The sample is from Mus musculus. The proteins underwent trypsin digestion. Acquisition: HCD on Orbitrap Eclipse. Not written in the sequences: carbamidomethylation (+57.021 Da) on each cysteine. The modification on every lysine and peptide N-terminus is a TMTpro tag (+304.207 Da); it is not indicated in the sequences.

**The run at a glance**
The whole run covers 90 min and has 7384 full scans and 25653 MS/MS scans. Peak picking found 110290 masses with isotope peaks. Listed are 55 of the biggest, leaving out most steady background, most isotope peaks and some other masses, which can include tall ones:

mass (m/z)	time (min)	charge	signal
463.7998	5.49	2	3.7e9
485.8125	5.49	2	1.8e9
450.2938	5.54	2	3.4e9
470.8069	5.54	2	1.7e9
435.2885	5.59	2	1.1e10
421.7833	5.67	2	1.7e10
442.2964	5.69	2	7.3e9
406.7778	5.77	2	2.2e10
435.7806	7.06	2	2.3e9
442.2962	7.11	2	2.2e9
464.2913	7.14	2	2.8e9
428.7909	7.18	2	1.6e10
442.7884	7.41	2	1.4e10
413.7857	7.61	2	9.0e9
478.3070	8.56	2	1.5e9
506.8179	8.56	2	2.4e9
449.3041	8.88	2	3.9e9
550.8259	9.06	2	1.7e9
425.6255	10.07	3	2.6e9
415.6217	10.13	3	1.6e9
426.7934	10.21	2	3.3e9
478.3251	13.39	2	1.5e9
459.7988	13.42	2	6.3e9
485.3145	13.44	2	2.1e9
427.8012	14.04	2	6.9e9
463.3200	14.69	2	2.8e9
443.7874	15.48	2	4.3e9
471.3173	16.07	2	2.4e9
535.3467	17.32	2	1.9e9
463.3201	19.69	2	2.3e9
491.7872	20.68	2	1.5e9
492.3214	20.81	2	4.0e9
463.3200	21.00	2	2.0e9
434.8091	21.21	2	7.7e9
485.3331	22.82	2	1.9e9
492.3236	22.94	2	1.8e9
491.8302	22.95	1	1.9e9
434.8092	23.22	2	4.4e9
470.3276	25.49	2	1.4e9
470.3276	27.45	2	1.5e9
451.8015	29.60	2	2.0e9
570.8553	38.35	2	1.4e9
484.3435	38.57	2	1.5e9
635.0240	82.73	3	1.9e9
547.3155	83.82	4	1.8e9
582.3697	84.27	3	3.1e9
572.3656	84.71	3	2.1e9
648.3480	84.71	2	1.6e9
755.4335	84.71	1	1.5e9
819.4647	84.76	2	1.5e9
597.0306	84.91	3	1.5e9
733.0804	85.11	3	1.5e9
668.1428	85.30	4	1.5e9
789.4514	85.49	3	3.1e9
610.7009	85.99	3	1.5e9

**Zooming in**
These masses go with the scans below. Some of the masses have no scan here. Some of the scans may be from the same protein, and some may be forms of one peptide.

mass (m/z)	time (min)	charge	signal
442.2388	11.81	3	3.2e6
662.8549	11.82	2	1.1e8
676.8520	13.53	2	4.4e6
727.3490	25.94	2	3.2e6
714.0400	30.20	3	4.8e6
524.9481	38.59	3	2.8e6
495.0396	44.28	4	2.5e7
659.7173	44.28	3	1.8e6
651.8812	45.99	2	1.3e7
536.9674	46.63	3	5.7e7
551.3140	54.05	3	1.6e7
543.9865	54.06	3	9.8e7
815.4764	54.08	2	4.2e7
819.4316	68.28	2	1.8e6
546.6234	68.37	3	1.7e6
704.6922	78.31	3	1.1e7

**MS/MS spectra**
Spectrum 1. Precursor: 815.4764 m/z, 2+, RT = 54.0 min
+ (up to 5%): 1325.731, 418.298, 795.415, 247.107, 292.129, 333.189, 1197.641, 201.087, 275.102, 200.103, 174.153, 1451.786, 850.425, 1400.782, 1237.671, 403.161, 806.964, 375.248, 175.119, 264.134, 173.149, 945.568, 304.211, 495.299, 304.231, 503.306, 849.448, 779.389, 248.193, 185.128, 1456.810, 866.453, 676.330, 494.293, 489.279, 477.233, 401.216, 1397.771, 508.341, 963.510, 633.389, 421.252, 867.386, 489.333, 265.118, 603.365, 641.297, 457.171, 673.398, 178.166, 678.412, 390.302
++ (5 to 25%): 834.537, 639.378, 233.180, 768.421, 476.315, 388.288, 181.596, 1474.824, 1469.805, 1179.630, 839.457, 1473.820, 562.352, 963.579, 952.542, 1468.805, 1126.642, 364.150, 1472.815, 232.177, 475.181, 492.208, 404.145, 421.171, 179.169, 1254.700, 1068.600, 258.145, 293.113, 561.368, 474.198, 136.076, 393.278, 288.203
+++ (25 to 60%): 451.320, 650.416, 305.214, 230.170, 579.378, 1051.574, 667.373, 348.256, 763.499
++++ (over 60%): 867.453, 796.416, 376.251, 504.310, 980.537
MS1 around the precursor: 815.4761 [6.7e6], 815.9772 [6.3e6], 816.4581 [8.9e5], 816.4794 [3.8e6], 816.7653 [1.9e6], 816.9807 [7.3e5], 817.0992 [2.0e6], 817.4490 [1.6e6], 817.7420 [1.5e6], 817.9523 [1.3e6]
Explained peaks:
451.320  y1+ +K
579.378  y2+ +Q
650.416  y3+ +A
763.499  y4+ +L
834.537  y5+ +A
963.579  y6+ +E
1126.642  y7+ +Y
1254.700  y8+ +Q
376.251  b1+ +A
504.310  b2+ +Q
667.373  b3+ +Y
796.416  b4+ +E
867.453  b5+ +A
980.537  b6+ +L
1051.574  b7+ +A
1179.630  b8+ +Q
561.368  y2-H2O+
562.352  y2-NH3+
633.389  y3-NH3+
945.568  y6-H2O+
1237.671  y8-NH3+
779.389  b4-NH3+
849.448  b5-H2O+
850.425  b5-NH3+
963.510  b6-NH3+
348.256  a1+
476.315  a2+
639.378  a3+
768.421  a4+
839.457  a5+
952.542  a6+
806.964  precursor-NH3++
185.128  internal AL
200.103  internal AQ
201.087  internal EA
264.134  internal QY-CO
265.118  internal YE-CO
275.102  internal YE-H2O
292.129  internal QY
293.113  internal YE
364.150  internal YEA
403.161  internal QYE-H2O
421.171  internal QYE
477.233  internal YEAL
492.208  internal QYEA
136.076  immonium Y
305.214  whole tag
Best match: AQYEALAQK
Chance of being right: 0.99

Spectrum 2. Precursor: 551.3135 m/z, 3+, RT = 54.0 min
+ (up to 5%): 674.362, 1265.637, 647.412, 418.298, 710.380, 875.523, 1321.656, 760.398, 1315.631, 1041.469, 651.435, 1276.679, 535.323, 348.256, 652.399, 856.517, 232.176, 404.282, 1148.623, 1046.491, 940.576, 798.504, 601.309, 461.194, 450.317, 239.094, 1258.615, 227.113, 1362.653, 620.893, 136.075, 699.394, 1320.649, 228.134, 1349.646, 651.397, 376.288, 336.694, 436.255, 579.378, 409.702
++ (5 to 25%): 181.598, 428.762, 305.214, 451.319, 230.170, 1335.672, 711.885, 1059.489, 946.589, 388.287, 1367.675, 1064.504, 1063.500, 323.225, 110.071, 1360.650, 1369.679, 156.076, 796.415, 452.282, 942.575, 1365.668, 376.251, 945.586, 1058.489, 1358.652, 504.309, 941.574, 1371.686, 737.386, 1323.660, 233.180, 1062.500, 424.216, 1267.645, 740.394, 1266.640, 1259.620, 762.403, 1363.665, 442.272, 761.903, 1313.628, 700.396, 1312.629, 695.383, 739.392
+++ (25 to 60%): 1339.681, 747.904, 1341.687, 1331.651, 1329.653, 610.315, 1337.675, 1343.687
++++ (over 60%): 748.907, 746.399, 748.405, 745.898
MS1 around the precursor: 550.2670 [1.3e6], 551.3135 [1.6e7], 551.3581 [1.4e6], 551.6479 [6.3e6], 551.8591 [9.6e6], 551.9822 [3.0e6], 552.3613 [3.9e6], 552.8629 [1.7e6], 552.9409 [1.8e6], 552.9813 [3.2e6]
Explained peaks: none made
Best match: no reliable match

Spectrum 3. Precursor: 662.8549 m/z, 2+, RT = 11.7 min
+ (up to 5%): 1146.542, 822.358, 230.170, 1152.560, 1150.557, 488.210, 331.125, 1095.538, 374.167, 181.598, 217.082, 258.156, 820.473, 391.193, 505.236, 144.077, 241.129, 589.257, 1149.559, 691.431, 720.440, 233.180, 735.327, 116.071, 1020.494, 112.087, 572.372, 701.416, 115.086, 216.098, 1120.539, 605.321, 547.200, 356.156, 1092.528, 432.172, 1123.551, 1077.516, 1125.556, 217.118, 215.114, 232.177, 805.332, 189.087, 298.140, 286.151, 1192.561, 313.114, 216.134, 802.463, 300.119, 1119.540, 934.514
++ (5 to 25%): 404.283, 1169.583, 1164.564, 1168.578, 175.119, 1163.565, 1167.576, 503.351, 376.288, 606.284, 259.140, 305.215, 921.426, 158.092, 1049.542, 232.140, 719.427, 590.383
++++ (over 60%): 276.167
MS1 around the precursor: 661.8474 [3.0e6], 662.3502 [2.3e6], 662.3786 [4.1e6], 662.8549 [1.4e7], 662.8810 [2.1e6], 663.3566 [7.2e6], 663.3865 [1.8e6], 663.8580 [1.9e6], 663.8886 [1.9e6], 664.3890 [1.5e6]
Explained peaks:
175.119  y1+ +R
276.167  y2+ +T
391.193  y3+ +D
505.236  y4+ +N
606.284  y5+ +T
735.327  y6+ +E
822.358  y7+ +S
921.426  y8+ +V
404.283  b1+ +V
503.351  b2+ +V
590.383  b3+ +S
719.427  b4+ +E
820.473  b5+ +T
934.514  b6+ +N
1049.542  b7+ +D
158.092  y1-NH3+
258.156  y2-H2O+
259.140  y2-NH3+
374.167  y3-NH3+
488.210  y4-NH3+
589.257  y5-NH3+
805.332  y7-NH3+
572.372  b3-H2O+
701.416  b4-H2O+
802.463  b5-H2O+
376.288  a1+
691.431  a4+
189.087  internal SE-CO
216.098  internal TN
217.082  internal SE
313.114  internal TND-H2O
331.125  internal TND
432.172  internal SETN
112.087  immonium R-NH3
305.215  whole tag
Best match: VVSETNDTR
Chance of being right: 0.99

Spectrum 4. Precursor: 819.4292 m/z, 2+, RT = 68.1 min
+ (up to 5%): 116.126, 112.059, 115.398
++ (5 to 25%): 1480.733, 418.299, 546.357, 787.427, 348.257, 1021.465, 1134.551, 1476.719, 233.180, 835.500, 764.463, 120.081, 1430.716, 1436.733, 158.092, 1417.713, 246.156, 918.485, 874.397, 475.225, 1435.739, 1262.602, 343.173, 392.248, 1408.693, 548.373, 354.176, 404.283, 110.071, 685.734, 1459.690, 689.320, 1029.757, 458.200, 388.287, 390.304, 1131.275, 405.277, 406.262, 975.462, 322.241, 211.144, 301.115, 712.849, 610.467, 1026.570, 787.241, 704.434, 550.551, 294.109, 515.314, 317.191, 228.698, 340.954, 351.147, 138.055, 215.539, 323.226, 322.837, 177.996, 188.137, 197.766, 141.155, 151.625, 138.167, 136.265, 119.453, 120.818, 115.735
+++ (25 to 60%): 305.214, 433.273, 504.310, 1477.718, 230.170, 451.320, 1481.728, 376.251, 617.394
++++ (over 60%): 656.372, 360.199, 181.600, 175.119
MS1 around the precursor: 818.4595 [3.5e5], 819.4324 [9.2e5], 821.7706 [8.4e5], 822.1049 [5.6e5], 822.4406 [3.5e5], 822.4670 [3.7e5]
Explained peaks:
175.119  y1+ +R
246.156  y2+ +A
360.199  y3+ +N
475.225  y4+ +D
689.320  y6+ +S(fo)V
874.397  y8+ +AN
1021.465  y9+ +F
1134.551  y10+ +I
1262.602  y11+ +Q
376.251  b1+ +A
504.310  b2+ +Q
617.394  b3+ +I
764.463  b4+ +F
835.500  b5+ +A
158.092  y1-NH3+
343.173  y3-NH3+
458.200  y4-NH3+
348.257  a1+
301.115  internal ANS(fo)
120.081  immonium F
305.214  whole tag
Best match: AQIFANS(fo)VDNAR
Chance of being right: 0.90

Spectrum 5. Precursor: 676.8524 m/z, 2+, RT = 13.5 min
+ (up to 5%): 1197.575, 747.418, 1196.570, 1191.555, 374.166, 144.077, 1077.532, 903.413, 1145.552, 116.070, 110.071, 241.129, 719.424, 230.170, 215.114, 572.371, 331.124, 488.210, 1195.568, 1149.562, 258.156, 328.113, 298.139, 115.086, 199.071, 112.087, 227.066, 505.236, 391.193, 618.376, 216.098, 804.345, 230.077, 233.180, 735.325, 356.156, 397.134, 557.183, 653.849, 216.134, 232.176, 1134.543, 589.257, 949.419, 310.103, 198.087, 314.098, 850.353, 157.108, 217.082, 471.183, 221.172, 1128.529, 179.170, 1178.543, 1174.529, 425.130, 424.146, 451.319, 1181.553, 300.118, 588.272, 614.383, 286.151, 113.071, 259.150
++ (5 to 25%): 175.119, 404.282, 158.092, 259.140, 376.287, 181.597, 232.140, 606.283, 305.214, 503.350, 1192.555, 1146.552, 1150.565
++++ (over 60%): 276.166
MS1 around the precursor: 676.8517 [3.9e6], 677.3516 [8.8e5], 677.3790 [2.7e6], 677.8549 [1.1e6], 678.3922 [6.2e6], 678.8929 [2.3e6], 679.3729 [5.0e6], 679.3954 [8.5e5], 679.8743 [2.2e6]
Relative to scan 3, the neutral mass is about 27.99 Da heavier. The peaks in common include scan 3's b1+, b2+, y1+, y2+, y3+, y4+, y5+ and y6+. Moved by the same mass: that scan's b3+ to 618.376, b4+ to 747.418, b7+ to 1077.532, y7+ to 850.353, y8+ to 949.419.
Explained peaks:
175.119  y1+ +R
276.166  y2+ +T
391.193  y3+ +D
505.236  y4+ +N
606.283  y5+ +T
735.325  y6+ +E
850.353  y7+ +S(fo)
949.419  y8+ +V
404.282  b1+ +V
503.350  b2+ +V
618.376  b3+ +S(fo)
747.418  b4+ +E
1077.532  b7+ +TND
157.108  y1-H2O+
158.092  y1-NH3+
258.156  y2-H2O+
259.140  y2-NH3+
374.166  y3-NH3+
488.210  y4-NH3+
588.272  y5-H2O+
589.257  y5-NH3+
376.287  a1+
719.424  a4+
198.087  internal TN-H2O
199.071  internal DT-H2O
216.098  internal TN
217.082  internal DT
230.077  internal ND
331.124  internal TND
112.087  immonium R-NH3
305.214  whole tag
Best match: VVS(fo)ETNDTR
Chance of being right: 0.90

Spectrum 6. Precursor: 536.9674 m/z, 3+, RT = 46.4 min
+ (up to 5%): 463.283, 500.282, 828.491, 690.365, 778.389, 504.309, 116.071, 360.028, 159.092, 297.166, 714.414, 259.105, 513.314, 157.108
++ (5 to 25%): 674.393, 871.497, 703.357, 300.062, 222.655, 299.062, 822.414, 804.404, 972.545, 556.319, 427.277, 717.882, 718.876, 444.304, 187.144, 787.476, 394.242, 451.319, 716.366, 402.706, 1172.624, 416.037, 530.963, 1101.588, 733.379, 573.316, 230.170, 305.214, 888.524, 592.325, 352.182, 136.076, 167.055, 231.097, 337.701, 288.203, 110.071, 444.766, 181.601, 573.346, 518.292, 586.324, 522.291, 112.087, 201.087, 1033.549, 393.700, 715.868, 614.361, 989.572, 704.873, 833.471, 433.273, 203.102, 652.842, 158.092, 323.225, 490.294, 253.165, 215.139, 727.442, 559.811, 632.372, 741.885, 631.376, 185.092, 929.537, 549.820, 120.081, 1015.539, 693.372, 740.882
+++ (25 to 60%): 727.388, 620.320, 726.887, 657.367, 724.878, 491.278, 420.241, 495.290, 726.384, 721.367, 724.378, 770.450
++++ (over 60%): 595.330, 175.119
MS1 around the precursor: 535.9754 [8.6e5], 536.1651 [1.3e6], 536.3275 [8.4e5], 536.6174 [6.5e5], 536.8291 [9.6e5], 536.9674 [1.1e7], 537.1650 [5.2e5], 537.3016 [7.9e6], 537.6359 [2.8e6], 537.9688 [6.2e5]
Explained peaks:
175.119  y1+ +R
444.304  y3+ +LR
222.655  y3++
573.346  y4+ +E
674.393  y5+ +T
337.701  y5++
787.476  y6+ +L
394.242  y6++
888.524  y7+ +T
444.766  y7++
989.572  y8+ +T
495.290  y8++
559.811  y9++ +E
595.330  y10++ +A
420.241  b1+ +D
491.278  b2+ +A
620.320  b3+ +E
721.367  b4+ +T
822.414  b5+ +T
157.108  y1-H2O+
158.092  y1-NH3+
427.277  y3-NH3+
556.319  y4-NH3+
657.367  y5-NH3+
770.450  y6-NH3+
871.497  y7-NH3+
972.545  y8-NH3+
1101.588  y9-NH3+
1172.624  y10-NH3+
586.324  y10-H2O++
703.357  b4-H2O+
804.404  b5-H2O+
463.283  a2+
592.325  a3+
693.372  a4+
530.963  precursor-H2O+++
185.092  internal TT-H2O
187.144  internal TL-CO
201.087  internal AE
203.102  internal TT
215.139  internal TL
231.097  internal ET
500.282  internal TELR
112.087  immonium R-NH3
305.214  whole tag
Best match: DAETTLTELRR
Chance of being right: 0.99

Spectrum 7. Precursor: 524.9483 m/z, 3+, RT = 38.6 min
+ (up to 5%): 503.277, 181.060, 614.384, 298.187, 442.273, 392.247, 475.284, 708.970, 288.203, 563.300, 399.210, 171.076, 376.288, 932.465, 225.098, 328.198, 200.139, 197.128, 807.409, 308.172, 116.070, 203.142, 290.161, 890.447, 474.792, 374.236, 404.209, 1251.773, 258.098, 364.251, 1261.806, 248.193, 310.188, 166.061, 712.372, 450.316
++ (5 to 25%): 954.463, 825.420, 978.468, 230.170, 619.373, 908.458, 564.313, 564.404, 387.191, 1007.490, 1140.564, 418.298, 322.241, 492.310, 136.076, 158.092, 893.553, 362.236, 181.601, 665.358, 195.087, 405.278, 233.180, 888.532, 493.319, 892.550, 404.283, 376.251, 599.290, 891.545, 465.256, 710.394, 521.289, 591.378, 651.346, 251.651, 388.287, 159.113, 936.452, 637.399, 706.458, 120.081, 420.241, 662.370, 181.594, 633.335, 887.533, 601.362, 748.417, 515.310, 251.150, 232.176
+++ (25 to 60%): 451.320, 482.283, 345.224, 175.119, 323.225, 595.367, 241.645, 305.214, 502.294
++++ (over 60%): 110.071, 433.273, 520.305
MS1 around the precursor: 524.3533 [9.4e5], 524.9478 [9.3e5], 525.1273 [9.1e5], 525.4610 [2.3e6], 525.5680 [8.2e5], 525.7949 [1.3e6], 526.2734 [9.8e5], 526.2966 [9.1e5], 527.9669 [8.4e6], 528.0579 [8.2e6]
Explained peaks:
175.119  y1+ +R
288.203  y2+ +L
345.224  y3+ +G
482.283  y4+ +H
241.645  y4++
595.367  y5+ +I
298.187  y5++
710.394  y6+ +D
825.420  y7+ +S(fo)
954.463  y8+ +E
1140.564  y10+ +SV
433.273  b1+ +Q
520.305  b2+ +S
619.373  b3+ +V
748.417  b4+ +E
978.468  b6+ +S(fo)D
158.092  y1-NH3+
328.198  y3-NH3+
465.256  y4-NH3+
807.409  y7-H2O+
404.209  y7-H2O++
936.452  y8-H2O+
502.294  b2-H2O+
503.277  b2-NH3+
601.362  b3-H2O+
405.278  a1+
492.310  a2+
591.378  a3+
195.087  internal HG
251.150  internal IH
308.172  internal IHG
110.071  immonium H
305.214  whole tag
Best match: QSVES(fo)DIHGLR
Chance of being right: 0.90

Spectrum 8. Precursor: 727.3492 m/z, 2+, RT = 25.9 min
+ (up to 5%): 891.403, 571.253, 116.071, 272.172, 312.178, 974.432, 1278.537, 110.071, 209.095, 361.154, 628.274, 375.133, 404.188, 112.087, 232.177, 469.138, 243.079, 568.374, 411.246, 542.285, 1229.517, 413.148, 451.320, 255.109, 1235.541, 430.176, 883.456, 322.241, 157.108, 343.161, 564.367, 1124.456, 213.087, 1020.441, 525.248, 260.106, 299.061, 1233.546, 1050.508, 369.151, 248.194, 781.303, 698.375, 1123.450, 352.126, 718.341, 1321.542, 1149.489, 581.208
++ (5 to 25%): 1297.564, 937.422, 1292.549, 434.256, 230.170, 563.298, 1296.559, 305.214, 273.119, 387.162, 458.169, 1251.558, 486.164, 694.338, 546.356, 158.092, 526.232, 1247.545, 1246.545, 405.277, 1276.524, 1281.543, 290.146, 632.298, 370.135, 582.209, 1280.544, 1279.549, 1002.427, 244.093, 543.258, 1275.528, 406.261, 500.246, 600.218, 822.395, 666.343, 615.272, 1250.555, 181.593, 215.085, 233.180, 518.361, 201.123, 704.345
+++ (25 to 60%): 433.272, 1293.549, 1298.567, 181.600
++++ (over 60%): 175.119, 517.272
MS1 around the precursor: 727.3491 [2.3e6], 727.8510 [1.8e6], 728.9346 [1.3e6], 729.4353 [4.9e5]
Explained peaks:
175.119  y1+ +R
290.146  y2+ +D
404.188  y3+ +N
517.272  y4+ +L
632.298  y5+ +D
891.403  y7+ +MQ
1020.441  y8+ +T(fo)
434.256  b1+ +E
563.298  b2+ +T(fo)
694.338  b3+ +M
822.395  b4+ +Q
937.422  b5+ +D
1050.508  b6+ +L
157.108  y1-H2O+
158.092  y1-NH3+
273.119  y2-NH3+
387.162  y3-NH3+
500.246  y4-NH3+
615.272  y5-NH3+
1002.427  y8-H2O+
406.261  a1+
666.343  a3+
718.341  precursor-H2O++
343.161  internal DLN
375.133  internal MQD
112.087  immonium R-NH3
305.214  whole tag
Best match: ET(fo)MQDLNDR
Chance of being right: 0.90

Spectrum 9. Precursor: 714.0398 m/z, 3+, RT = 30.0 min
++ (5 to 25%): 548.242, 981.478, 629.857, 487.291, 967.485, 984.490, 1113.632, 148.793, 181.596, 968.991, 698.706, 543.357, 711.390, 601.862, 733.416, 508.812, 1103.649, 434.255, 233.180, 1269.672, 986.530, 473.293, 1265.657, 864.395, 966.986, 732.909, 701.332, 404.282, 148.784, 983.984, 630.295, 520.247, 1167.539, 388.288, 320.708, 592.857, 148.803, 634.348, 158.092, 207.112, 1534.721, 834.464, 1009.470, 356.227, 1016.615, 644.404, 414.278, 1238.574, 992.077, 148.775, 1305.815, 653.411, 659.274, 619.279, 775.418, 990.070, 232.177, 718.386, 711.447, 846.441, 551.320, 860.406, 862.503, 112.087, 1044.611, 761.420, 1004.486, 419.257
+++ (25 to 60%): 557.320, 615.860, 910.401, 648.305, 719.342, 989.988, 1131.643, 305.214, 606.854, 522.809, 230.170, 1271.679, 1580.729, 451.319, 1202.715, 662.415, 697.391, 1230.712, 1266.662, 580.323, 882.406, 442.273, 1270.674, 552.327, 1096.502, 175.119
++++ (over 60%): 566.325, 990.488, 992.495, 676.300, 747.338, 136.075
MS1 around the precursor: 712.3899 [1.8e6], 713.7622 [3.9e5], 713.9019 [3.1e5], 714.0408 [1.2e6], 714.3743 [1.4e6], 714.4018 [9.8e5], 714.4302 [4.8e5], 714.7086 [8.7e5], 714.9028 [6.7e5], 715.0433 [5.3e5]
Explained peaks:
175.119  y1+ +R
548.242  y6+
619.279  y7+ +A
676.300  y8+ +G
747.338  y9+ +A
910.401  y10+ +Y
1009.470  y11+ +V
1096.502  y12+ +S
1167.539  y13+ +A
1238.574  y14+ +A
1580.729  y18+
404.282  b1+ +V
487.291  b7++
1044.611  b8+ +A
522.809  b8++
1131.643  b9+ +S
566.325  b9++
1230.712  b10+ +V
615.860  b10++
697.391  b11++ +Y
732.909  b12++ +A
761.420  b13++ +G
158.092  y1-NH3+
659.274  y8-NH3+
860.406  y19-NH3++
543.357  b2-NH3+
320.708  b3-NH3++
711.447  b4-NH3+
356.227  b4-NH3++
1113.632  b9-H2O+
557.320  b9-H2O++
606.854  b10-H2O++
1016.615  a8+
1103.649  a9+
1202.715  a10+
112.087  immonium R-NH3
136.075  immonium Y
305.214  whole tag
733.416  b12++ isotope
Best match: VRPASSAASVYAGAGGSGS(fo)R
Chance of being right: 0.45
Alternatives: VRPASSAASVYAGAGGS(fo)GSR, 0.40
These differ only in where the modification sits.

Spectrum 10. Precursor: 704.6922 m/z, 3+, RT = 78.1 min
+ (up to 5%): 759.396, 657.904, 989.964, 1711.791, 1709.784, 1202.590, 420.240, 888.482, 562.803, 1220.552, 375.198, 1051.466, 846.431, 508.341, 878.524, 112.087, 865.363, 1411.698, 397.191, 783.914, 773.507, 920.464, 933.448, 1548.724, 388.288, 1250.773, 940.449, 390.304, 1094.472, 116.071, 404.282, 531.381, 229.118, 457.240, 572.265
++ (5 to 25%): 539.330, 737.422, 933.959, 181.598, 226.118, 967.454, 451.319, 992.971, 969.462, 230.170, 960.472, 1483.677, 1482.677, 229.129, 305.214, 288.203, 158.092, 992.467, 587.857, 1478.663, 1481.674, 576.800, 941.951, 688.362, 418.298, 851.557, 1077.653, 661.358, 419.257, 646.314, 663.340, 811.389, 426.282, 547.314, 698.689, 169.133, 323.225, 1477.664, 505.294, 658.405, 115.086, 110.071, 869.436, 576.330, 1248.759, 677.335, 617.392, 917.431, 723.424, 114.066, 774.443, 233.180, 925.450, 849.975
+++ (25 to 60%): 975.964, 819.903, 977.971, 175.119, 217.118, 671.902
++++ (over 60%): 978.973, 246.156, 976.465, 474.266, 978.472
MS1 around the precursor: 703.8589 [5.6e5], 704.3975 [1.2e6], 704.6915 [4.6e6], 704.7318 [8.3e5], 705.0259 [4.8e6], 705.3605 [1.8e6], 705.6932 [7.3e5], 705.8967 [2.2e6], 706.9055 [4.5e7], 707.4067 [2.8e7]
Explained peaks:
175.119  y1+ +R
246.156  y2+ +A
375.198  y3+ +E
474.266  y4+ +V
646.314  y6+ +GD
759.396  y7+ +L
846.431  y8+ +S
960.472  y9+ +N
419.257  b1+ +N
547.314  b2+ +Q
661.358  b3+ +N
774.443  b4+ +I
888.482  b5+ +N
158.092  y1-NH3+
229.129  y2-NH3+
457.240  y4-NH3+
572.265  y5-NH3+
1094.472  y10-NH3+
1548.724  y14-NH3+
698.689  precursor-H2O+++
112.087  immonium R-NH3
305.214  whole tag
Best match: NQNINLENSLGDVEAR plus a sodium ion in place of a proton (+21.982 Da), site not determined
Chance of being right: 0.90

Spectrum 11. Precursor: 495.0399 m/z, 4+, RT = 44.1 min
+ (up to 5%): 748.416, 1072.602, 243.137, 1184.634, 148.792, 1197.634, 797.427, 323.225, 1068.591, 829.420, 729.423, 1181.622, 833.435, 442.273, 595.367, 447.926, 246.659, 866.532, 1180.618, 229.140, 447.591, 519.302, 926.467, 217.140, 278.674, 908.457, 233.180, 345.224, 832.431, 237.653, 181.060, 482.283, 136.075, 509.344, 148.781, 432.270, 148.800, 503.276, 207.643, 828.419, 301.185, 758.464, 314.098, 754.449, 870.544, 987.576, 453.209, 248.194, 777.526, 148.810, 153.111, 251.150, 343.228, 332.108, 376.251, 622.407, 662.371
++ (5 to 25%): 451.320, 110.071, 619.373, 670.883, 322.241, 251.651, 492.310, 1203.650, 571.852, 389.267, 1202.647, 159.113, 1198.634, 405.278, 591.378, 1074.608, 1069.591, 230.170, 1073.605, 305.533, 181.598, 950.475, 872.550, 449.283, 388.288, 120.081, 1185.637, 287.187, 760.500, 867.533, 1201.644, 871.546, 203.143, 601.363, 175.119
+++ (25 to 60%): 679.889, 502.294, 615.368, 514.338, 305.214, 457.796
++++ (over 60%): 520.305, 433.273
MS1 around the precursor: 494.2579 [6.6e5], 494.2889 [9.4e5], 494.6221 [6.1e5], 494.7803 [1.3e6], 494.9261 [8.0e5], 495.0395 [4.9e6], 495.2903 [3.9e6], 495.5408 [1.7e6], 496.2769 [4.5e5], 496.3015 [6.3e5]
Against scan 7, the neutral mass is about 404.31 Da heavier. Recurring here: scan 7's b1+, b2+, b3+ and b4+.
Explained peaks:
451.320  y1+ +K
203.143  y2+++ +R
777.526  y4+ +GL
389.267  y4++
457.796  y5++ +H
305.533  y5+++
514.338  y6++ +I
343.228  y6+++
571.852  y7++ +D
615.368  y8++ +S
679.889  y9++ +E
729.423  y10++ +V
433.273  b1+ +Q
520.305  b2+ +S
619.373  b3+ +V
748.416  b4+ +E
950.475  b6+ +SD
760.500  y4-NH3+
449.283  y5-NH3++
670.883  y9-H2O++
502.294  b2-H2O+
503.276  b2-NH3+
601.363  b3-H2O+
405.278  a1+
492.310  a2+
591.378  a3+
251.150  internal IH
314.098  internal ESD-H2O
332.108  internal ESD
453.209  internal SDIH
110.071  immonium H
305.214  whole tag
Best match: QSVESDIHGLRK
Chance of being right: 0.99

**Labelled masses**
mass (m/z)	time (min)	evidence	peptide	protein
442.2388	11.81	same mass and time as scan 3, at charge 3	VVSETNDTR	Krt18 (or a close relative)
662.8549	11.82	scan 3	VVSETNDTR	Krt18 (or a close relative)
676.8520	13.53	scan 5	VVS(fo)ETNDTR	Krt18 (or a close relative)
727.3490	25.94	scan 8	ET(fo)MQDLNDR	Krt18 (or a close relative)
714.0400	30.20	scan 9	VRPASSAASVYAGAGGSGS(fo)R (site uncertain)	Krt18 (or a close relative)
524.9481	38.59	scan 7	QSVES(fo)DIHGLR	Krt18 (or a close relative)
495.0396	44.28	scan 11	QSVESDIHGLRK	Krt18 (or a close relative)
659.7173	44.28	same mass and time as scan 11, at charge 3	QSVESDIHGLRK	Krt18 (or a close relative)
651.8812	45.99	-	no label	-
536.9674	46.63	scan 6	DAETTLTELRR	Krt18 (or a close relative)
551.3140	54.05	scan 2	no label	-
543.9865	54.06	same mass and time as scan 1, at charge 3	AQYEALAQK	Krt18 (or a close relative)
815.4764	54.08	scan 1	AQYEALAQK	Krt18 (or a close relative)
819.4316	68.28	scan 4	AQIFANS(fo)VDNAR	Krt18 (or a close relative)
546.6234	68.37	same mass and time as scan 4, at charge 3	AQIFANS(fo)VDNAR	Krt18 (or a close relative)
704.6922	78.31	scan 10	NQNINLENSLGDVEAR plus a sodium ion in place of a proton (+21.982 Da), site not determined	Krt18 (or a close relative)

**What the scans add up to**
- Scans 1, 3, 4, 5, 6, 7, 8, 9, 10 and 11: 9 peptides of Keratin, type I cytoskeletal 18 (Krt18, P05784). These scans cover residues 27-46, 74-82, 131-142, 169-180, 247-255, 284-294, 308-323 and 411-419 of its 423 residues.